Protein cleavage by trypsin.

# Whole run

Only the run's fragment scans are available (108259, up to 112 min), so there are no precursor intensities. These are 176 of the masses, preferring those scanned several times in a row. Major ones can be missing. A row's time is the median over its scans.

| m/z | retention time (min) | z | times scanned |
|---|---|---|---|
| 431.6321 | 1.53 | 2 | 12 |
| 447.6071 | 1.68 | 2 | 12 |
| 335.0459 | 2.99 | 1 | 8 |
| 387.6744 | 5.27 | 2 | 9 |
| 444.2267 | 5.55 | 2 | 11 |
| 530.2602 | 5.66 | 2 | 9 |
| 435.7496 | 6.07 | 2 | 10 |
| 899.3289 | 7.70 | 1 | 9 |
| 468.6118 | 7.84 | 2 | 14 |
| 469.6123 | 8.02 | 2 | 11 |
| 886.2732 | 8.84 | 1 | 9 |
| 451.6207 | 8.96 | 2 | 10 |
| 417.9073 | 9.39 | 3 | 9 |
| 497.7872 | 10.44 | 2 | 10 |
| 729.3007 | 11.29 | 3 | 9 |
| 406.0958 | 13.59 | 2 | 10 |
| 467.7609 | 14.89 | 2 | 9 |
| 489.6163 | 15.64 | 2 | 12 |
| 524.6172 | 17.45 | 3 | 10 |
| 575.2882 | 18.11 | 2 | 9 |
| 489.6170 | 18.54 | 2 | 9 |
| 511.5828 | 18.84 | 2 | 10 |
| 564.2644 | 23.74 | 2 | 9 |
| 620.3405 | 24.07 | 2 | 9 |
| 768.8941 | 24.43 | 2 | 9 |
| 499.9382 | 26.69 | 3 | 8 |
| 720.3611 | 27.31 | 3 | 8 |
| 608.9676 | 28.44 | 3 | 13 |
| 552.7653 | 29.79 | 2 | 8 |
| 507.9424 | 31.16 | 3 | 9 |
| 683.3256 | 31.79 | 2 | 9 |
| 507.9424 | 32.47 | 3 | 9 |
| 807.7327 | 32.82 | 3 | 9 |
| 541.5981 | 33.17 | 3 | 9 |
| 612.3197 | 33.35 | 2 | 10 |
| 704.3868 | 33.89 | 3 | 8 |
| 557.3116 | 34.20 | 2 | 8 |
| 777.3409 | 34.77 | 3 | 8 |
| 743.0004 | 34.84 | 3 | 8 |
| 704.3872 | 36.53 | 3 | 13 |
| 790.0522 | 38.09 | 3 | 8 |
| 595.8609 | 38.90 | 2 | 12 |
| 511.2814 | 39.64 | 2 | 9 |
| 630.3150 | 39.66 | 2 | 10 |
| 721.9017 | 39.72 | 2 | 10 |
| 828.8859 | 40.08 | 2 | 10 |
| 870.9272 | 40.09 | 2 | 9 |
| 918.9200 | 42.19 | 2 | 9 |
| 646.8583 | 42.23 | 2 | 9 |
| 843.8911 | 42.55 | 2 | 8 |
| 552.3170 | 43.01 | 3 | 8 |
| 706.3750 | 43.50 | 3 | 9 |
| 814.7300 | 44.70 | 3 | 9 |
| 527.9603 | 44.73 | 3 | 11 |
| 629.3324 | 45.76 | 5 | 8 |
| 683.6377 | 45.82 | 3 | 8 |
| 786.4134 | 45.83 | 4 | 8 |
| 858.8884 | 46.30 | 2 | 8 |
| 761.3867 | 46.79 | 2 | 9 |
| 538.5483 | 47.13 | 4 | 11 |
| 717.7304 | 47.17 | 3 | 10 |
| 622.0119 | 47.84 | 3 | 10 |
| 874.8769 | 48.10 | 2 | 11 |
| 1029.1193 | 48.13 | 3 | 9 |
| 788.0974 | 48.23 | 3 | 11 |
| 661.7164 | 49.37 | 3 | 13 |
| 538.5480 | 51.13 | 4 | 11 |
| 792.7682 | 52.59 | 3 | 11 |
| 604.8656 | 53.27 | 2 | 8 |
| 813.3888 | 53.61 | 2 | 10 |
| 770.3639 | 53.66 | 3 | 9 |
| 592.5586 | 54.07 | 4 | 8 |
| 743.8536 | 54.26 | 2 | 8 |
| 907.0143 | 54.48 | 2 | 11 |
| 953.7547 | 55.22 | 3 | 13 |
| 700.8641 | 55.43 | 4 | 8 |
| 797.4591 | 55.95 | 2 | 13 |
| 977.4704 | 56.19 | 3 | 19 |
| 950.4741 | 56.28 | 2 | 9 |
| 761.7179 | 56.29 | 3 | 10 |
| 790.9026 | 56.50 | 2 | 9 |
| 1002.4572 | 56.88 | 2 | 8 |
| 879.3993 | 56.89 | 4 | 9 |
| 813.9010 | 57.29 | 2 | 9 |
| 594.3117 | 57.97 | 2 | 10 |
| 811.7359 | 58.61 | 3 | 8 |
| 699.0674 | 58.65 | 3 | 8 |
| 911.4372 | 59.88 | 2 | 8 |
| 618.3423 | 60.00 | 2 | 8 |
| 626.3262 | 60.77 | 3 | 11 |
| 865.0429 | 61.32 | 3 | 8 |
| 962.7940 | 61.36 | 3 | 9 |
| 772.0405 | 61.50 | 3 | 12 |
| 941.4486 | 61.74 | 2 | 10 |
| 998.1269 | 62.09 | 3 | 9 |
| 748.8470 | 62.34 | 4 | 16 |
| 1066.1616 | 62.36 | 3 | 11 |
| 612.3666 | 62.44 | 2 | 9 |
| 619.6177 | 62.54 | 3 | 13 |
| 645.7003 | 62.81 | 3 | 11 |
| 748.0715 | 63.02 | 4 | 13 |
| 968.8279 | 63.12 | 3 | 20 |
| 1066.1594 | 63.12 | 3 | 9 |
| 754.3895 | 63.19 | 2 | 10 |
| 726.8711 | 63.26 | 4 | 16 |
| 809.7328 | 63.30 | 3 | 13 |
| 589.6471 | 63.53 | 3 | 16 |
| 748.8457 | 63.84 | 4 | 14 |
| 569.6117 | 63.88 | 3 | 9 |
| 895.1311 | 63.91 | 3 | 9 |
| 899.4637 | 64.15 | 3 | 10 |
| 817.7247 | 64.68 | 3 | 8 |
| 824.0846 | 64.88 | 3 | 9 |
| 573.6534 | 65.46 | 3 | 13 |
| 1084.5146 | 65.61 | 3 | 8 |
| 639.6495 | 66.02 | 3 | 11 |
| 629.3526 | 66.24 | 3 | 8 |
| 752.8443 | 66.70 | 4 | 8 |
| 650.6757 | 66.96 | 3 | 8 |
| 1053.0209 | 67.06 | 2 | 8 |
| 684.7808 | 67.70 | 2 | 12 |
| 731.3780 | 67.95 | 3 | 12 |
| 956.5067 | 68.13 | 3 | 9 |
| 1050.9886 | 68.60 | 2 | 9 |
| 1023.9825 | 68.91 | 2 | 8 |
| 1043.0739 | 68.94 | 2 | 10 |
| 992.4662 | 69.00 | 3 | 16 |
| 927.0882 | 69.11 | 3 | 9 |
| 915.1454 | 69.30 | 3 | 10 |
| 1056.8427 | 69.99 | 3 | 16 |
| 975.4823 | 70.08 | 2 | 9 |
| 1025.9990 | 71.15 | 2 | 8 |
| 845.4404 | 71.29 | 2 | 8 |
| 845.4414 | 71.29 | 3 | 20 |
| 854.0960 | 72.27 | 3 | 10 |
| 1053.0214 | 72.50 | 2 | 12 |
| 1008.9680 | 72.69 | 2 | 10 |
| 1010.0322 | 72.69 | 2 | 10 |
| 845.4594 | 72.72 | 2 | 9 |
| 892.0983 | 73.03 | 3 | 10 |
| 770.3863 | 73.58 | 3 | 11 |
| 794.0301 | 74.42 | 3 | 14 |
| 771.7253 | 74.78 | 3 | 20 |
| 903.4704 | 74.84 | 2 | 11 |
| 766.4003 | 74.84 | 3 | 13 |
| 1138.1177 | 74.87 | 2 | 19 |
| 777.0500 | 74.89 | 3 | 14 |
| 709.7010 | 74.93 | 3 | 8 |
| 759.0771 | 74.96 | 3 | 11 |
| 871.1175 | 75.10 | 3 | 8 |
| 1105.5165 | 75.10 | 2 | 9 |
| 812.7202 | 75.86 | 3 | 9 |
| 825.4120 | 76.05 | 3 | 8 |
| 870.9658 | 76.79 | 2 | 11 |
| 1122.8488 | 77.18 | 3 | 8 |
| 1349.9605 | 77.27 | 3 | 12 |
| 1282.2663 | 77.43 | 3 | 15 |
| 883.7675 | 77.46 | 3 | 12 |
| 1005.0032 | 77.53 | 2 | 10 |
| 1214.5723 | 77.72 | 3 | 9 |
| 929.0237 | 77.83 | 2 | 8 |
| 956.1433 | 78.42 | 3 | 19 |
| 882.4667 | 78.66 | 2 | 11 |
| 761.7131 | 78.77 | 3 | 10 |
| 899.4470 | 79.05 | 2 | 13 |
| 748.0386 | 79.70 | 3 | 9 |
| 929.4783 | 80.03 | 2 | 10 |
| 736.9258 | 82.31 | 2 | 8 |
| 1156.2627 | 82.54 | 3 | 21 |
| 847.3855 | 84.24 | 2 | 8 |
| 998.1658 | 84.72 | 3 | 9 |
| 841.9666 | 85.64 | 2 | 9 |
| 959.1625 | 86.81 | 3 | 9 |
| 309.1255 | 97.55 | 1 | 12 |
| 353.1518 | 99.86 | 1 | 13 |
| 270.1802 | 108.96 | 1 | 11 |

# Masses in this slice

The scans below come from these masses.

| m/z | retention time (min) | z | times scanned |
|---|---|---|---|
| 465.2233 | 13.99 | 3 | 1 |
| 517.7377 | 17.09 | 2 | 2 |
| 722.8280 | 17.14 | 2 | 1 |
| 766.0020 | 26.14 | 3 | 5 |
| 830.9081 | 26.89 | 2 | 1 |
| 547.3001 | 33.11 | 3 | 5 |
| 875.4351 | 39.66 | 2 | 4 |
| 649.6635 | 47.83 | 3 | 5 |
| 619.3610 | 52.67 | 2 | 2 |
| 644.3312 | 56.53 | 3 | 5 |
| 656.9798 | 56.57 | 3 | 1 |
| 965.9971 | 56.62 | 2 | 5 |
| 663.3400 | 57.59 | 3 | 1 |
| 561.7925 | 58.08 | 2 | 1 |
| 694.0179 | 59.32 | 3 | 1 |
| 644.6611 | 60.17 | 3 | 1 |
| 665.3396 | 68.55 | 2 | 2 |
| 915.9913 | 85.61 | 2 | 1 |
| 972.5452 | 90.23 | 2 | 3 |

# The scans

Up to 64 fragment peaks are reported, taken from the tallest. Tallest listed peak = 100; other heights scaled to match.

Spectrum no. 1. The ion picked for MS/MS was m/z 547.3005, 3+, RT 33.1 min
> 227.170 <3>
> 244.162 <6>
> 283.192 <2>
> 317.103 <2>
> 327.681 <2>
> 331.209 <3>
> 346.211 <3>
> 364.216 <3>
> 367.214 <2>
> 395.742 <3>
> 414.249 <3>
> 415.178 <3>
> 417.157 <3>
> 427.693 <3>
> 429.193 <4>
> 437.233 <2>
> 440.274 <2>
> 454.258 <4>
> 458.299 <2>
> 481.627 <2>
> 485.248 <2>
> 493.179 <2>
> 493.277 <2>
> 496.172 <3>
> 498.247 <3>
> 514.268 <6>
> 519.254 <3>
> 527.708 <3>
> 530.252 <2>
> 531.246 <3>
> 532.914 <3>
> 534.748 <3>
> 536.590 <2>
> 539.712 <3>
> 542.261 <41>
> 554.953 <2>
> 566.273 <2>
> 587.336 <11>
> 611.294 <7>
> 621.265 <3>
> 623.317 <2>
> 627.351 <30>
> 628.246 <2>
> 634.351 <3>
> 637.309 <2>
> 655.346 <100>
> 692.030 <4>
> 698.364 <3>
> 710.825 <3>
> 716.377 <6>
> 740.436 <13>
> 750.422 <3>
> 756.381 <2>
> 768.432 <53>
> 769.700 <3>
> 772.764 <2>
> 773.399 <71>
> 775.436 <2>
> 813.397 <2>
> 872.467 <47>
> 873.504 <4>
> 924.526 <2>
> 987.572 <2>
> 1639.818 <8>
Labelled peaks: 244.162 = y2 | 458.299 = y4 | 587.336 = y5 | 716.377 = y6 | 773.399 = y7 | 872.467 = y8 | 493.277 = y9(2+) | 542.261 = b6 | 655.346 = b7 | 768.432 = b8 | 924.526 = b10 | 698.364 = y6-H2O | 756.381 = y7-NH3 | 750.422 = b8-H2O | 514.268 = a6 | 627.351 = a7 | 740.436 = a8 | 415.178 = int. VGEE | 429.193 = int. GEEL
ID: GGRPSSIIVGEELTPK
How sure: firm, 99%

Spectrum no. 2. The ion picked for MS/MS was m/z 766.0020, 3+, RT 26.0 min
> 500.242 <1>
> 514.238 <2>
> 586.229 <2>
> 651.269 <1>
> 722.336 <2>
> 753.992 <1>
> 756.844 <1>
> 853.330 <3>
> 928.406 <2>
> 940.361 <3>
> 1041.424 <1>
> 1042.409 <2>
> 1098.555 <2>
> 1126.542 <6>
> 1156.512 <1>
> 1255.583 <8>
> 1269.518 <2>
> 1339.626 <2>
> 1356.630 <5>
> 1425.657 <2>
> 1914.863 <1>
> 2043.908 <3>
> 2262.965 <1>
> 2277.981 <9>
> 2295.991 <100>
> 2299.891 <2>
Labelled peaks: 651.269 = y5 | 853.330 = y7 | 940.361 = y8 | 1041.424 = y9 | 1269.518 = y11 | 1914.863 = y17 | 2043.908 = y18 | 586.229 = b5 | 928.406 = b8 | 514.238 = b9(2+) | 1126.542 = b10 | 1255.583 = b11 | 1356.630 = b12 | 722.336 = b13(2+) | 1339.626 = b12-NH3 | 1425.657 = b13-H2O | 756.844 = b14-H2O(2+) | 1098.555 = a10 | 2295.991 = p
ID: DHEGFKVDVVETSSDDC[+57.0215]QTK
How sure: firm, 99%

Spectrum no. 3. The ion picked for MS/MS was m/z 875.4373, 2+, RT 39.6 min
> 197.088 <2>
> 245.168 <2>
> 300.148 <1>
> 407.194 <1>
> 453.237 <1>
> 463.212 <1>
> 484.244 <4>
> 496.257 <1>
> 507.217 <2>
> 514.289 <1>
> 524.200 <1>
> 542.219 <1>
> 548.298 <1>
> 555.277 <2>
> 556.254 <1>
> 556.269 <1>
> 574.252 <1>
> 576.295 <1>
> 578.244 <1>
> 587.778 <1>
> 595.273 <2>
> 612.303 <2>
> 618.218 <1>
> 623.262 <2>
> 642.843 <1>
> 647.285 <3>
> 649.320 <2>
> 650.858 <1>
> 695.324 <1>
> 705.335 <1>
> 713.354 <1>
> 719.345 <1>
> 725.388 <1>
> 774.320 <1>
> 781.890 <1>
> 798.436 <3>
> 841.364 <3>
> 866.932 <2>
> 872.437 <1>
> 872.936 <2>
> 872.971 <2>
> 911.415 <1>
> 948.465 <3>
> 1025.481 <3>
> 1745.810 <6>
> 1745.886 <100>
Labelled peaks: 647.285 = y7 | 841.364 = y9 | 1025.481 = y11 | 719.345 = y16(2+) | 484.244 = b5 | 612.303 = b7 | 725.388 = b8 | 197.088 = b2-NH3 | 595.273 = b7-NH3 | 866.932 = p-NH3(2+)
ID: VNVNGGAIALGHPVGASGC[+57.0215]
How sure: fair, 75%
Next best: something unlisted [speculative, 25%]

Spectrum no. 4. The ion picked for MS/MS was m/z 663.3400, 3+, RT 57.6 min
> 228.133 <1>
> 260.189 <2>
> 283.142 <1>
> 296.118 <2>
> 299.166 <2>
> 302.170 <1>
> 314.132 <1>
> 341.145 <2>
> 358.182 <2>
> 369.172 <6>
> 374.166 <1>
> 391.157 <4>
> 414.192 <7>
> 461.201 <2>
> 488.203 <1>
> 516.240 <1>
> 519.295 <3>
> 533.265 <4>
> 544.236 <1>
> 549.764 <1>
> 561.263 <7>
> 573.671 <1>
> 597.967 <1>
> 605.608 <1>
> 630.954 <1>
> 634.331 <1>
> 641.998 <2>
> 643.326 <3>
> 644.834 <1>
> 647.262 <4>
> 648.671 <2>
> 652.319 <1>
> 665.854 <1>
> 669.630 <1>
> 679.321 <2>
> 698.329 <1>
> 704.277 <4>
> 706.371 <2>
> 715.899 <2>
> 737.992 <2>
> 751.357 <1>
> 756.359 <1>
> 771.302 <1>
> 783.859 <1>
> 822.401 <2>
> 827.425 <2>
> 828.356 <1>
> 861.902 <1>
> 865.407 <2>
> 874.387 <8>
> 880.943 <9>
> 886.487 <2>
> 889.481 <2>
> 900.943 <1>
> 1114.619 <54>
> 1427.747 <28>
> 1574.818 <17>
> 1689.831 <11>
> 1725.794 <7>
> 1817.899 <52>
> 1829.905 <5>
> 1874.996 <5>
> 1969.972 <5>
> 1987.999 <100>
Labelled peaks: 519.295 = y5 | 889.481 = y8 | 1114.619 = y10 | 665.854 = y12(2+) | 1427.747 = y13 | 1574.818 = y14 | 1689.831 = y15 | 880.943 = y16(2+) | 1817.899 = y17 | 228.133 = b2 | 299.166 = b3 | 414.192 = b4 | 561.263 = b5 | 874.387 = b8 | 900.943 = y17-NH3(2+) | 533.265 = a5 | 1987.999 = p | 314.132 = int. PTD | 391.157 = int. GADF | 461.201 = int. DFPT
ID: [+57.0215]-IGADFPTDPKEQLMGAIK
How sure: good, 85%
Next best: something unlisted [speculative, 15%]

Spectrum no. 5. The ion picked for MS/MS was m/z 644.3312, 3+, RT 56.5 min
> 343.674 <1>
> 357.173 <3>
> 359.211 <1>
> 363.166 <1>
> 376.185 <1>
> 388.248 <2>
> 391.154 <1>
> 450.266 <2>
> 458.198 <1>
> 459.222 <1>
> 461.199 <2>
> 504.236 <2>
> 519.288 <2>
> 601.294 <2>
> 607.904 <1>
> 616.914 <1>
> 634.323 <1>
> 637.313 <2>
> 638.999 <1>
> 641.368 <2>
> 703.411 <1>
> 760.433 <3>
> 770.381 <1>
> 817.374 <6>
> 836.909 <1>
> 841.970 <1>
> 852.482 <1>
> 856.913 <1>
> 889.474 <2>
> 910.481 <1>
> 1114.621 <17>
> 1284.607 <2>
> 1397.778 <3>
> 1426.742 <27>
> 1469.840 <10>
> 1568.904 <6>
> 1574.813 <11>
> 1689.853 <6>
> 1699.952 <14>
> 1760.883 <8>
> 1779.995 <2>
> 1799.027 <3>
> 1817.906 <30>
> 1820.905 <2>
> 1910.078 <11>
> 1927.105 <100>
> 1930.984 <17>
Compared with scan 4, this peptide measures about 57.03 Da lighter. The peaks in common include scan 4's y5, y8, y10, y14, y15 and y17. Moved by the same mass: scan 4's b4 to 357.173, b5 to 504.236, b8 to 817.374.
Labelled peaks: 388.248 = y4 | 519.288 = y5 | 760.433 = y7 | 889.474 = y8 | 1114.621 = y10 | 1574.813 = y14 | 1689.853 = y15 | 1760.883 = y16 | 1817.906 = y17 | 357.173 = b4 | 504.236 = b5 | 601.294 = b6 | 817.374 = b8 | 836.909 = y15-NH3(2+) | 1930.984 = p | 461.199 = int. DFPT
ID: IGADFPTDPKEQLMGAIK
How sure: firm, 99%

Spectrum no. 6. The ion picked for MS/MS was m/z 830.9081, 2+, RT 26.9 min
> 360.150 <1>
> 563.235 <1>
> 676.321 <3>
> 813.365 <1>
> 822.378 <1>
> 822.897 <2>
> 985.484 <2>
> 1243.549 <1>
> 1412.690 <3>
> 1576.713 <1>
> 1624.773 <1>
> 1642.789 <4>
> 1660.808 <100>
Labelled peaks: 985.484 = y9 | 1412.690 = y13 | 563.235 = b5 | 676.321 = b6 | 813.365 = b7 | 1243.549 = b11 | 360.150 = b3-H2O | 822.378 = p-NH3(2+) | 1660.808 = p
ID: FTEANIHEETASLAK
How sure: good, 90%

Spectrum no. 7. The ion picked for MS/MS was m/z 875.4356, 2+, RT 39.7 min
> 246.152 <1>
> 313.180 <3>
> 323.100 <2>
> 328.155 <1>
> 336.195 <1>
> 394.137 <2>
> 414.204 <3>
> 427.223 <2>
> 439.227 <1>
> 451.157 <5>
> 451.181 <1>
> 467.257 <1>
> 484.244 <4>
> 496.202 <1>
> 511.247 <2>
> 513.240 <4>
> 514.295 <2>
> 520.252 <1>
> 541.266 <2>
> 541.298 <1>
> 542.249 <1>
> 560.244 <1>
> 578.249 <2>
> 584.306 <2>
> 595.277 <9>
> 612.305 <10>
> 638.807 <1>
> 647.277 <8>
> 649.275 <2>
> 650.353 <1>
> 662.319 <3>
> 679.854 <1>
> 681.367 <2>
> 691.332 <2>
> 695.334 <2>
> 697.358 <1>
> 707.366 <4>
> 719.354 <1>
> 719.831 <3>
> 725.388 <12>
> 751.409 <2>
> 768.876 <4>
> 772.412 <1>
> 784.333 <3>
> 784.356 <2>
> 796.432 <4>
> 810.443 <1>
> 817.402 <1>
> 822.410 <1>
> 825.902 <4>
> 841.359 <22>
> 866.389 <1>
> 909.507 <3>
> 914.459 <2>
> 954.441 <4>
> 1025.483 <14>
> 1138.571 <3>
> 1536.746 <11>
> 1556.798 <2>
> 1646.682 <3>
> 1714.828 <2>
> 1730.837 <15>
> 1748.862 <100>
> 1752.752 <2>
Labelled peaks: 323.100 = y3 | 394.137 = y4 | 451.157 = y5 | 647.277 = y7 | 784.333 = y8 | 841.359 = y9 | 954.441 = y10 | 1025.483 = y11 | 513.240 = y11(2+) | 1138.571 = y12 | 662.319 = y15(2+) | 719.354 = y16(2+) | 1536.746 = y17 | 768.876 = y17(2+) | 825.902 = y18(2+) | 313.180 = b3 | 427.223 = b4 | 484.244 = b5 | 541.266 = b6 | 612.305 = b7 | 725.388 = b8 | 796.432 = b9 | 909.507 = b10 | 650.353 = b14(2+) | 595.277 = b7-NH3 | 707.366 = b8-H2O
ID: VNVNGGAIALGHPVGASGC[+57.0215]
How sure: firm, 99%

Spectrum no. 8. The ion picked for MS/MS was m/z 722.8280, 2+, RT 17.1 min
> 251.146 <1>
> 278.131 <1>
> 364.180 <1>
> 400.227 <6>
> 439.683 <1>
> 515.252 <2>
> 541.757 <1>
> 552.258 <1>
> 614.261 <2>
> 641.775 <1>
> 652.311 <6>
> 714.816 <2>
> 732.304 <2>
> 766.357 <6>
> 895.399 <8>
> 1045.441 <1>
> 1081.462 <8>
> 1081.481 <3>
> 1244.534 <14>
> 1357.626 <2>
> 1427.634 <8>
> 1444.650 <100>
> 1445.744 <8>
Labelled peaks: 400.227 = y3 | 515.252 = y4 | 652.311 = y5 | 766.357 = y6 | 895.399 = y7 | 1081.481 = y8 | 1244.534 = y9 | 1357.626 = y10 | 364.180 = b3 | 1045.441 = b8 | 439.683 = y7-NH3(2+) | 614.261 = y9-NH3(2+) | 1444.650 = p
ID: SLYWENHDQPR
How sure: firm, 99%

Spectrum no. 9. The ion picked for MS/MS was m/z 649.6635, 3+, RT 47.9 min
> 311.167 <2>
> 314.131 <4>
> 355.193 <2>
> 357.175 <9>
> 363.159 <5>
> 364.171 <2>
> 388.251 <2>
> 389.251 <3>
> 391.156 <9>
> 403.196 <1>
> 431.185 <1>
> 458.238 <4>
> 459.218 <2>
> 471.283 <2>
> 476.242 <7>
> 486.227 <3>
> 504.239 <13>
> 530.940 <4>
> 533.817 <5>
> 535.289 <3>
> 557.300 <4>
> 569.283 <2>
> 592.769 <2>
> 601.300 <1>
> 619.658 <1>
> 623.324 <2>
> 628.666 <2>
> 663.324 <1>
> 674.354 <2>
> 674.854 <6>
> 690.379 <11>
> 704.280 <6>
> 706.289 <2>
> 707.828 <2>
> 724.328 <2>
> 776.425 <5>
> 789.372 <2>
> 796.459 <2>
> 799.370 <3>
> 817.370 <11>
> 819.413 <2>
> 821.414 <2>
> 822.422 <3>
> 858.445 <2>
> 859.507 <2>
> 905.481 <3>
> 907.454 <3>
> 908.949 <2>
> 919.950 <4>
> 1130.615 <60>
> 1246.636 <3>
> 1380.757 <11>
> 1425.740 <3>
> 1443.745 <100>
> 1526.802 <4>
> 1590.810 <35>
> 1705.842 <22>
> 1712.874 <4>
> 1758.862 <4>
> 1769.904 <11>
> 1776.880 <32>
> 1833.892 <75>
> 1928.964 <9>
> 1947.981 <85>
Relative to scan 5, this peptide measures about 16.00 Da heavier. The peaks in common include that scan's b4, b5, b6, b8 and y4. Shifted by that mass: that scan's y5 to 535.289, y7 to 776.425, y8 to 905.481, y10 to 1130.615, y14 to 1590.810.
Labelled peaks: 388.251 = y4 | 535.289 = y5 | 776.425 = y7 | 905.481 = y8 | 1130.615 = y10 | 623.324 = y11(2+) | 1443.745 = y13 | 1590.810 = y14 | 1705.842 = y15 | 569.283 = y15(3+) | 1776.880 = y16 | 1833.892 = y17 | 357.175 = b4 | 504.239 = b5 | 601.300 = b6 | 817.370 = b8 | 557.300 = y10-NH3(2+) | 1425.740 = y13-H2O | 1712.874 = y16-CH4SO | 1758.862 = y16-H2O | 1769.904 = y17-CH4SO | 908.949 = y17-NH3(2+) | 486.227 = b5-H2O | 799.370 = b8-H2O | 789.372 = a8 | 314.131 = int. PTD | 355.193 = int. PKE | 391.156 = int. GADF
ID: IGADFPTDPKEQLM[+15.9949]GAIK
How sure: firm, 99%

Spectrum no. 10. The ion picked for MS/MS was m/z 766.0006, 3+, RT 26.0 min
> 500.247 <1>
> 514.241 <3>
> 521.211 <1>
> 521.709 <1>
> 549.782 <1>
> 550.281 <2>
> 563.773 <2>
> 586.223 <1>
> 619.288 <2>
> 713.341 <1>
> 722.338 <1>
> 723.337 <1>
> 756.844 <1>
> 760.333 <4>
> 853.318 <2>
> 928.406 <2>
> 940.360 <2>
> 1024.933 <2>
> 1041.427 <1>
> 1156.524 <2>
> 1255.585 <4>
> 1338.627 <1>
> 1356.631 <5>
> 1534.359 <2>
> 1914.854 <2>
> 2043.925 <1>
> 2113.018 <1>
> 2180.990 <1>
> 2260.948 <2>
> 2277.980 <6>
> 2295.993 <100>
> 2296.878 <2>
The same precursor as scan 2 and at about the same time. The peaks in common include scan 2's b11, b12, b13(2+), y7, y8, y9, y17 and y18.
Labelled peaks: 853.318 = y7 | 940.360 = y8 | 1041.427 = y9 | 521.211 = y9(2+) | 1914.854 = y17 | 2043.925 = y18 | 2180.990 = y19 | 586.223 = b5 | 928.406 = b8 | 514.241 = b9(2+) | 563.773 = b10(2+) | 1255.585 = b11 | 1356.631 = b12 | 722.338 = b13(2+) | 1024.933 = b18(2+) | 619.288 = b11-H2O(2+) | 1338.627 = b12-H2O | 713.341 = b13-H2O(2+) | 756.844 = b14-H2O(2+) | 760.333 = p-NH3(3+) | 2295.993 = p | 521.709 = y9(2+) 13C
ID: DHEGFKVDVVETSSDDC[+57.0215]QTK
How sure: firm, 99%

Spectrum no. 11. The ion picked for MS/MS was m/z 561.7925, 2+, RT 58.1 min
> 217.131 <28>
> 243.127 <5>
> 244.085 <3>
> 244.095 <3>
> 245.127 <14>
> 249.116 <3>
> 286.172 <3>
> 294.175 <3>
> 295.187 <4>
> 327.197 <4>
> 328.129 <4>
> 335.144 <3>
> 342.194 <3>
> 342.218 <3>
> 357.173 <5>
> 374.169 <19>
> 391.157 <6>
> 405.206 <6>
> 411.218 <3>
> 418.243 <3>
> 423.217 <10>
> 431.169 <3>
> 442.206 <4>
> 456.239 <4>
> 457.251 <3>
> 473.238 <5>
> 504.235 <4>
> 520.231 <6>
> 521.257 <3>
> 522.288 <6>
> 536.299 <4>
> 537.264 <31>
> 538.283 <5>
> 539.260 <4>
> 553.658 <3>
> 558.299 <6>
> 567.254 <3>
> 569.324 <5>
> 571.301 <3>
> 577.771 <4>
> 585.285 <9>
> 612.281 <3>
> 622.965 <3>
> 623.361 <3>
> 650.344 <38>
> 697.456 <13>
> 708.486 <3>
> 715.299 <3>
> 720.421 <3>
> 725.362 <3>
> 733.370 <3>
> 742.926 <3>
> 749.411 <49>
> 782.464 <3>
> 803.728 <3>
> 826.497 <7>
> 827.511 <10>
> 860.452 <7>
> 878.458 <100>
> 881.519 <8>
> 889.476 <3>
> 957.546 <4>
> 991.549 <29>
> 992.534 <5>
Labelled peaks: 294.175 = y2 | 423.217 = y3 | 537.264 = y4 | 650.344 = y5 | 749.411 = y6 | 878.458 = y7 | 991.549 = y8 | 245.127 = b2 | 374.169 = b3 | 473.238 = b4 | 405.206 = y3-H2O | 520.231 = y4-NH3 | 860.452 = y7-H2O | 217.131 = a2 | 327.197 = int. VLN | 357.173 = int. LNE | 391.157 = int. NEF | 456.239 = int. EVLN
ID: MLEVLNEFK
How sure: firm, 99%

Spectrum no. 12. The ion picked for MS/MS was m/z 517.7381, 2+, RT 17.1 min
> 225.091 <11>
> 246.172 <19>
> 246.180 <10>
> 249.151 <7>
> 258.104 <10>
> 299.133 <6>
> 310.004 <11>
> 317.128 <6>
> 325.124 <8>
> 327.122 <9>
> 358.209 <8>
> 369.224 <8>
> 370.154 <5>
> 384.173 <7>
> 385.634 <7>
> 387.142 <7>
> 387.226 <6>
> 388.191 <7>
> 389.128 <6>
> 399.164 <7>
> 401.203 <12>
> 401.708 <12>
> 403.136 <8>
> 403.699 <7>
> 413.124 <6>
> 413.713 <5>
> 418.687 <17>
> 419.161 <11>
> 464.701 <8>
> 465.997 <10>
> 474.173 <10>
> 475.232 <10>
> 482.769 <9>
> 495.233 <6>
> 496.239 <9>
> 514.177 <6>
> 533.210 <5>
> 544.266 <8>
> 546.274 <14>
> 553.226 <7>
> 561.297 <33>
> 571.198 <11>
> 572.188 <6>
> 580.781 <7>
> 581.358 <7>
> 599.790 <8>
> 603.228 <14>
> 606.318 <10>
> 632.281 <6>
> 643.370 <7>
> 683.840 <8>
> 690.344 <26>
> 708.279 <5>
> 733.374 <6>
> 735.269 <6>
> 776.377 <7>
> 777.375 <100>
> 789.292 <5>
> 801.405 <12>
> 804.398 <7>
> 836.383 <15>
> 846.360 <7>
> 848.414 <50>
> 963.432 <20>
Labelled peaks: 246.180 = y2 | 561.297 = y4 | 690.344 = y5 | 777.375 = y6 | 848.414 = y7 | 963.432 = y8 | 258.104 = b3 | 474.173 = b5 | 789.292 = b7 | 544.266 = y4-NH3 | 327.122 = b4-H2O
ID: ADASEWEVK
How sure: firm, 99%

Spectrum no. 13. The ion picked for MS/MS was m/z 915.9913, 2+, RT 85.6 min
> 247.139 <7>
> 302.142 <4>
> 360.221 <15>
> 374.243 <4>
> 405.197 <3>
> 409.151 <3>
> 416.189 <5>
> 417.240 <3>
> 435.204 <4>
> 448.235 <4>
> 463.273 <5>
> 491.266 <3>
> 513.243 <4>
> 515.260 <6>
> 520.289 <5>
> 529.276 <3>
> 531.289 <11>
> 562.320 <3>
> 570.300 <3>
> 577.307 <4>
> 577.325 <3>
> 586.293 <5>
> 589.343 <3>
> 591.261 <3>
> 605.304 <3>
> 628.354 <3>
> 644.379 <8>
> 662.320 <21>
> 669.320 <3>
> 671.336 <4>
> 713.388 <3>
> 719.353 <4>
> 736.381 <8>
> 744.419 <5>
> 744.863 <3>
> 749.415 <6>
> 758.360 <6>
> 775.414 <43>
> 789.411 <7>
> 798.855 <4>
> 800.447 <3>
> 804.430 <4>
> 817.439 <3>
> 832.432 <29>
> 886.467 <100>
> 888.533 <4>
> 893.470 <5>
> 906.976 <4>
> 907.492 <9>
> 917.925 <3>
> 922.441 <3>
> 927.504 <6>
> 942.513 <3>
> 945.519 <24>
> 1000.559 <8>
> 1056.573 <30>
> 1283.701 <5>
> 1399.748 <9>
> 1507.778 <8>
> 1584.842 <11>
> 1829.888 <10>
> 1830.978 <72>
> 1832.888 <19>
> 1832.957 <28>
Labelled peaks: 448.235 = y4 | 789.411 = y7 | 886.467 = y8 | 1056.573 = y10 | 1283.701 = y13 | 736.381 = y15(2+) | 1584.842 = y16 | 247.139 = b2 | 360.221 = b3 | 491.266 = b4 | 605.304 = b6 | 775.414 = b8 | 832.432 = b9 | 945.519 = b10 | 927.504 = b10-H2O | 463.273 = a4 | 906.976 = p-H2O(2+) | 1830.978 = p | 669.320 = int. PPMLET
ID: VFLMGGGIGIPPMLETAK
How sure: firm, 99%

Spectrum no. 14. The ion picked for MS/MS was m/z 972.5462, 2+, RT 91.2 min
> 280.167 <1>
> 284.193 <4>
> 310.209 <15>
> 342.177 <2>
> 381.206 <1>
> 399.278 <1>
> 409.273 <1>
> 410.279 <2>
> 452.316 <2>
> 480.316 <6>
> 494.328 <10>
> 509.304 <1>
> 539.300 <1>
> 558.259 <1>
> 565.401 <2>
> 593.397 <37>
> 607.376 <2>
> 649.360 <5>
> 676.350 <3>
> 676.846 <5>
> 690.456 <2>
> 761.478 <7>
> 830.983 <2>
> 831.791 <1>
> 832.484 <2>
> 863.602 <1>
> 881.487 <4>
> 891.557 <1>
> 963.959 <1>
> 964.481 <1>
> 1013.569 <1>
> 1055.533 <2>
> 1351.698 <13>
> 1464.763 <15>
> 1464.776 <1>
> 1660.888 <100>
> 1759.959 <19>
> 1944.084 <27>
Labelled peaks: 649.360 = y5 | 1351.698 = y11 | 676.350 = y11(2+) | 1464.776 = y12 | 1660.888 = y14 | 1759.959 = y15 | 284.193 = b3 | 480.316 = b5 | 593.397 = b6 | 690.456 = b7 | 565.401 = a6 | 1944.084 = p | 310.209 = int. LVP | 607.376 = int. PVLPSI | 676.846 = y11(2+) 13C
ID: ALVPVLPSIEEFPYTIR
How sure: good, 90%

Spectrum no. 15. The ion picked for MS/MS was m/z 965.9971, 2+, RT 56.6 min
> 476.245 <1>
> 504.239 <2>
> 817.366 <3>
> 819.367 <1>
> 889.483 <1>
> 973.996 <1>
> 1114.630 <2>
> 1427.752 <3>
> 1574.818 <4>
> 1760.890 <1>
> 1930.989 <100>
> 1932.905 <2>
Same neutral mass as scan 5, at another charge and at about the same time. The peaks in common include that scan's b5, b8, y8, y10, y14 and y16.
Labelled peaks: 889.483 = y8 | 1114.630 = y10 | 1427.752 = y13 | 1574.818 = y14 | 1760.890 = y16 | 504.239 = b5 | 817.366 = b8 | 476.245 = a5 | 1930.989 = p
ID: IGADFPTDPKEQLMGAIK
How sure: good, 90%

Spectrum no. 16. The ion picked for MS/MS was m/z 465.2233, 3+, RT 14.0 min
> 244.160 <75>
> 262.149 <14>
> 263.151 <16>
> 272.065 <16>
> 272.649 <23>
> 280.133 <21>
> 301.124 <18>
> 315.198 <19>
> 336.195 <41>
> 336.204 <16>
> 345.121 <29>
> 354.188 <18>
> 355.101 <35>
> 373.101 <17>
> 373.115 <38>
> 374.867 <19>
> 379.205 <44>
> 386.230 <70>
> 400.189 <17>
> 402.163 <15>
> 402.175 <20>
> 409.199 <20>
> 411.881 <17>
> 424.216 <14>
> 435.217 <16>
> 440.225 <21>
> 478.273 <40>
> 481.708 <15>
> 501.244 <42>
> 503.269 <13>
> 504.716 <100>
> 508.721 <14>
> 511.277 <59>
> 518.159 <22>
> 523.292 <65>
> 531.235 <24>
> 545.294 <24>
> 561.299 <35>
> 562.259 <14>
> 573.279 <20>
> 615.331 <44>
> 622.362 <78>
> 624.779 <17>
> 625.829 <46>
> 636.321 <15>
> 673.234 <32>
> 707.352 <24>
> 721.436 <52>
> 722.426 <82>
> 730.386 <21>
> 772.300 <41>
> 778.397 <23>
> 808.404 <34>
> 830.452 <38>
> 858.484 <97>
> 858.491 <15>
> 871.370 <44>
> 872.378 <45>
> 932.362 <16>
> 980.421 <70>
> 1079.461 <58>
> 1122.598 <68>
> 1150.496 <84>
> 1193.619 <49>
Labelled peaks: 244.160 = y2 | 315.198 = y3 | 386.230 = y4 | 523.292 = y5 | 262.149 = y5(2+) | 622.362 = y6 | 721.436 = y7 | 858.491 = y8 | 511.277 = y9(2+) | 1122.598 = y10 | 374.867 = y10(3+) | 1193.619 = y11 | 625.829 = y12(2+) | 272.065 = b3 | 373.115 = b4 | 673.234 = b6 | 772.300 = b7 | 871.370 = b8 | 504.716 = b9(2+) | 1079.461 = b10 | 1150.496 = b11 | 355.101 = b4-H2O | 518.159 = b5-H2O | 531.235 = b10-H2O(2+) | 345.121 = a4 | 301.124 = int. YH | 379.205 = int. VHAA | 402.175 = int. TYH | 501.244 = int. TYHV | 872.378 = b8 13C
ID: C[+39.9949]GATYHVVHAAPK
How sure: good, 90%

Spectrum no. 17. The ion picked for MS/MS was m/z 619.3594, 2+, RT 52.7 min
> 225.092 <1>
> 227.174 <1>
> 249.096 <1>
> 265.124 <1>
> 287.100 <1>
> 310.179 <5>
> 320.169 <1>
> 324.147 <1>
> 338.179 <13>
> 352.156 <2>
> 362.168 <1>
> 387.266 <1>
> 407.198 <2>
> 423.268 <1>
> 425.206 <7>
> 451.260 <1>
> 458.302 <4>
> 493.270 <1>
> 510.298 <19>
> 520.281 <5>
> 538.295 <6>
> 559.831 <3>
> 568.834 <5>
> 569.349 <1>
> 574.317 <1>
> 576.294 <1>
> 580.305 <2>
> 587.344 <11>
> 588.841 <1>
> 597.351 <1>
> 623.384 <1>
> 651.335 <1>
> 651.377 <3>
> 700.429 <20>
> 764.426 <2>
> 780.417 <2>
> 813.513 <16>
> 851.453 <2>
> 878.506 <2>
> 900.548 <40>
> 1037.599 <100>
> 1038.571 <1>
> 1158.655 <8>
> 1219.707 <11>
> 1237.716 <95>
Labelled peaks: 387.266 = y3 | 458.302 = y4 | 587.344 = y5 | 700.429 = y6 | 813.513 = y7 | 900.548 = y8 | 1037.599 = y9 | 568.834 = y10(2+) | 338.179 = b3 | 425.206 = b4 | 538.295 = b5 | 651.377 = b6 | 780.417 = b7 | 851.453 = b8 | 510.298 = y9-H2O(2+) | 559.831 = y10-H2O(2+) | 320.169 = b3-H2O | 407.198 = b4-H2O | 520.281 = b5-H2O | 310.179 = a3 | 623.384 = a6 | 1237.716 = p | 227.174 = int. LI | 451.260 = int. HSLI
ID: TVHSLIEALVR
How sure: firm, 99%

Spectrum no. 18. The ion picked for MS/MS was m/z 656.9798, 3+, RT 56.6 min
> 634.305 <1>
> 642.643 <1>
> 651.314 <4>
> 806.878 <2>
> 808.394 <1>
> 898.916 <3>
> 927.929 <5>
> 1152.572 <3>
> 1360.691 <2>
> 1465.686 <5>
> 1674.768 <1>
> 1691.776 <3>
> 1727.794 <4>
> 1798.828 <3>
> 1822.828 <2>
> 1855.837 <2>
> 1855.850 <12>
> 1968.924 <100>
Labelled peaks: 1152.572 = y10 | 634.305 = y11(2+) | 1465.686 = y13 | 1727.794 = y15 | 1798.828 = y16 | 1855.850 = y17 | 1822.828 = b17 | 651.314 = p-NH3(3+) | 1968.924 = p
ID: IGADFPTDPKEQLMGAIK with a calcium ion in place of two protons (+37.947 Da); the site is not settled
How sure: tentative, 40%
Next best: something unlisted [tentative, 60%]

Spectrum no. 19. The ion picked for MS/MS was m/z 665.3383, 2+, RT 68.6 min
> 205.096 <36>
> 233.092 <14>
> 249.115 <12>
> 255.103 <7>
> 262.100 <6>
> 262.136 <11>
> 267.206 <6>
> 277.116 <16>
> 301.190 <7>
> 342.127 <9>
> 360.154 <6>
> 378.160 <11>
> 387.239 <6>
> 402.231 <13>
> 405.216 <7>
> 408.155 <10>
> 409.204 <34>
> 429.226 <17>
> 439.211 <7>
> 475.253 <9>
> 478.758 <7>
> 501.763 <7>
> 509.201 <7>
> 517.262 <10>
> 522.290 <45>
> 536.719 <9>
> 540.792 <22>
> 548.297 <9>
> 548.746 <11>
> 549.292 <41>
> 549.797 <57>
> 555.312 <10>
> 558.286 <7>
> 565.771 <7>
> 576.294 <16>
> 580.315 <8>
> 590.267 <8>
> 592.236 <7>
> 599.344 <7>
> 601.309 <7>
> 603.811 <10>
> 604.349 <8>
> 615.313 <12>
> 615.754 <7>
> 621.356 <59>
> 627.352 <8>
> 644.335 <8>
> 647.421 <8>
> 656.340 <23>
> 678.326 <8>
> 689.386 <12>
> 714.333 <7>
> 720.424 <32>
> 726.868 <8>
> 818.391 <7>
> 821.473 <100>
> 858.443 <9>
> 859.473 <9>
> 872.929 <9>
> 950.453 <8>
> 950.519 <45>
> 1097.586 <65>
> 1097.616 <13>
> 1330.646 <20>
Labelled peaks: -
ID: unidentified

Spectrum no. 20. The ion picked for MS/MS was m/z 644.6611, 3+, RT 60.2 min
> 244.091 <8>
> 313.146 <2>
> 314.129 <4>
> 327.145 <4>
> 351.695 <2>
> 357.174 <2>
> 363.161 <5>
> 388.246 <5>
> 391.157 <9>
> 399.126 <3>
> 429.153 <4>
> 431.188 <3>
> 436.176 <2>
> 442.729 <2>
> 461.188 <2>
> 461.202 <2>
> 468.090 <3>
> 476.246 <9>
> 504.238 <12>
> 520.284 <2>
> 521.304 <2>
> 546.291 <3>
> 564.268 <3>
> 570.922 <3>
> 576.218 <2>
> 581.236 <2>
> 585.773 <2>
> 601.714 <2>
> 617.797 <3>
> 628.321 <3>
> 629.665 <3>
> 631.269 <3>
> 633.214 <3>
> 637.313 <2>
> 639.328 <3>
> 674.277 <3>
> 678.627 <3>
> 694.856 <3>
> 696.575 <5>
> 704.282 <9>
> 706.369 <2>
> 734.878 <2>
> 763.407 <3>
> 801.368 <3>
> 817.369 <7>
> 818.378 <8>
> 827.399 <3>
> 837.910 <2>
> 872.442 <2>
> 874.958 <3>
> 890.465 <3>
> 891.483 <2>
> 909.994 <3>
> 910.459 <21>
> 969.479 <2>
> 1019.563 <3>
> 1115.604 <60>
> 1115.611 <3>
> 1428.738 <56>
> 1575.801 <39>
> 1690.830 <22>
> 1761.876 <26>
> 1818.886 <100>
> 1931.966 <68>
Against scan 15, the neutral mass is about 0.98 Da heavier. Recurring here: that scan's b5 and b8. Moved by the same mass: scan 15's y8 to 890.465, y10 to 1115.611, y13 to 1428.738, y14 to 1575.801, y16 to 1761.876.
Labelled peaks: 890.465 = y8 | 1115.611 = y10 | 1428.738 = y13 | 1575.801 = y14 | 1690.830 = y15 | 1761.876 = y16 | 1818.886 = y17 | 357.174 = b4 | 504.238 = b5 | 817.369 = b8 | 801.368 = b15(2+) | 872.442 = y8-H2O | 706.369 = y13-NH3(2+) | 476.246 = a5 | 1931.966 = p | 244.091 = int. GAD | 391.157 = int. GADF | 431.188 = int. ADFP | 461.202 = int. DFPT
ID: IGADFPTDPKEQ[+0.9840]LMGAIK
How sure: tentative, 50%
Next best: something unlisted [tentative, 50%]

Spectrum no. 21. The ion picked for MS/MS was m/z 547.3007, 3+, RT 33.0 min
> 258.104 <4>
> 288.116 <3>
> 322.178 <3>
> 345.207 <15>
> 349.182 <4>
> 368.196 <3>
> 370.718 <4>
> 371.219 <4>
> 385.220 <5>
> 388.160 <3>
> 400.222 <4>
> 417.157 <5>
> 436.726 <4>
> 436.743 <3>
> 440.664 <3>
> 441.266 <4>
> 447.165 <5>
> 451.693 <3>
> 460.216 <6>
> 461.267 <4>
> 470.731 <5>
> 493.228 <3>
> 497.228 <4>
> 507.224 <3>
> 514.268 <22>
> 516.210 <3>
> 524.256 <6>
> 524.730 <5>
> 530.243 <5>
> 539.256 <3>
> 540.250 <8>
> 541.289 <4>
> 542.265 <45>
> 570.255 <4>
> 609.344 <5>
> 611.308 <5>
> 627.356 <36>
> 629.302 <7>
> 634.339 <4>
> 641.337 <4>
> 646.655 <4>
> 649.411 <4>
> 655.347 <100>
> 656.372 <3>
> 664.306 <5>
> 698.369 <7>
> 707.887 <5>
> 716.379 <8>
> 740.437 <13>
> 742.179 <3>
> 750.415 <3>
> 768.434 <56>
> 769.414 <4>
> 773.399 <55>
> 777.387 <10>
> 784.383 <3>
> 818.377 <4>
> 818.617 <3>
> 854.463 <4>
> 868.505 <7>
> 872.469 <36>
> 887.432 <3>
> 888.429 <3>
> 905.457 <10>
The same precursor as scan 1 and at about the same time. The peaks in common include that scan's b6, b7, b8, y6, y7 and y8.
Labelled peaks: 345.207 = y3 | 716.379 = y6 | 773.399 = y7 | 872.469 = y8 | 436.743 = y8(2+) | 542.265 = b6 | 655.347 = b7 | 768.434 = b8 | 441.266 = y4-NH3 | 698.369 = y6-H2O | 854.463 = y8-H2O | 524.256 = b6-H2O | 750.415 = b8-H2O | 514.268 = a6 | 627.356 = a7 | 740.437 = a8
ID: GGRPSSIIVGEELTPK
How sure: good, 90%

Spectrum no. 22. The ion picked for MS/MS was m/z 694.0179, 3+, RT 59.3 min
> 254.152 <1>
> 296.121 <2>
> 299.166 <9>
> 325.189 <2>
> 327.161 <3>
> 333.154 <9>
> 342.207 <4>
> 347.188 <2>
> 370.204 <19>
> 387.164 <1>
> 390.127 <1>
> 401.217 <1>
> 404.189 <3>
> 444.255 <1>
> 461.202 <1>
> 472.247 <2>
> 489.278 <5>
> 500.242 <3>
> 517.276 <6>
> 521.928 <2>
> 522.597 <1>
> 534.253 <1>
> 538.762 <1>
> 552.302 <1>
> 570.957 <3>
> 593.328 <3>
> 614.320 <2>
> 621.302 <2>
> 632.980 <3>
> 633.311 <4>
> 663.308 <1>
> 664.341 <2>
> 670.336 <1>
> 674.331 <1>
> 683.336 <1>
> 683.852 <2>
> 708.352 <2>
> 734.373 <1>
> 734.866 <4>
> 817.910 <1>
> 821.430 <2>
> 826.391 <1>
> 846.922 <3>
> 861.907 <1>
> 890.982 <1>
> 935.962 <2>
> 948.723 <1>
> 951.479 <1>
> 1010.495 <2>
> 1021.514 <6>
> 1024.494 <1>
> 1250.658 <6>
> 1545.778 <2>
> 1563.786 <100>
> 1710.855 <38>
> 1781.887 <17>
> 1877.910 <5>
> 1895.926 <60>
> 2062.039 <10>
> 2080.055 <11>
Labelled peaks: 347.188 = y3 | 593.328 = y5 | 708.352 = y6 | 821.430 = y7 | 1021.514 = y9 | 1250.658 = y11 | 683.336 = y12(2+) | 1563.786 = y14 | 1710.855 = y15 | 1781.887 = y16 | 1895.926 = y17 | 299.166 = b3 | 370.204 = b4 | 517.276 = b5 | 614.320 = b6 | 817.910 = b15(2+) | 674.331 = y12-H2O(2+) | 1545.778 = y14-H2O | 846.922 = y15-H2O(2+) | 1877.910 = y17-H2O | 500.242 = b5-NH3 | 621.302 = b12-H2O(2+) | 489.278 = a5 | 2080.055 = p | 333.154 = int. NAF | 461.202 = int. FPTD
ID: AINAFPTDTKAELDFVEAK
How sure: firm, 99%

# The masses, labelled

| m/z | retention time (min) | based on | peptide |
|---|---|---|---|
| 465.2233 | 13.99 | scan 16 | C[+39.9949]GATYHVVHAAPK |
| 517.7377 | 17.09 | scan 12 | ADASEWEVK |
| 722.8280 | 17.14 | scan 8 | SLYWENHDQPR |
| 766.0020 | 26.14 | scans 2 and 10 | DHEGFKVDVVETSSDDC[+57.0215]QTK |
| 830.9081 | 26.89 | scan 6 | FTEANIHEETASLAK |
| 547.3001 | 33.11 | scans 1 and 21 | GGRPSSIIVGEELTPK |
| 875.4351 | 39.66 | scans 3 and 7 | VNVNGGAIALGHPVGASGC[+57.0215] |
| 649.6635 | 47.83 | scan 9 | IGADFPTDPKEQLM[+15.9949]GAIK |
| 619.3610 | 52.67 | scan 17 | TVHSLIEALVR |
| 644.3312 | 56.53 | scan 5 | IGADFPTDPKEQLMGAIK |
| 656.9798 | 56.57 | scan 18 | IGADFPTDPKEQLMGAIK with a calcium ion in place of two protons (+37.947 Da); the site is not settled (only a guess) |
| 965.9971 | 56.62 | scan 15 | IGADFPTDPKEQLMGAIK |
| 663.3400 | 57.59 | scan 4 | [+57.0215]-IGADFPTDPKEQLMGAIK |
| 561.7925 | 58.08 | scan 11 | MLEVLNEFK |
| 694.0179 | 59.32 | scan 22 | AINAFPTDTKAELDFVEAK |
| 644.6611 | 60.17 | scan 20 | IGADFPTDPKEQ[+0.9840]LMGAIK (uncertain) |
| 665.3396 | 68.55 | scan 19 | no label |
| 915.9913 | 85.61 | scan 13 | VFLMGGGIGIPPMLETAK |
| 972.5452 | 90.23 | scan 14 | ALVPVLPSIEEFPYTIR |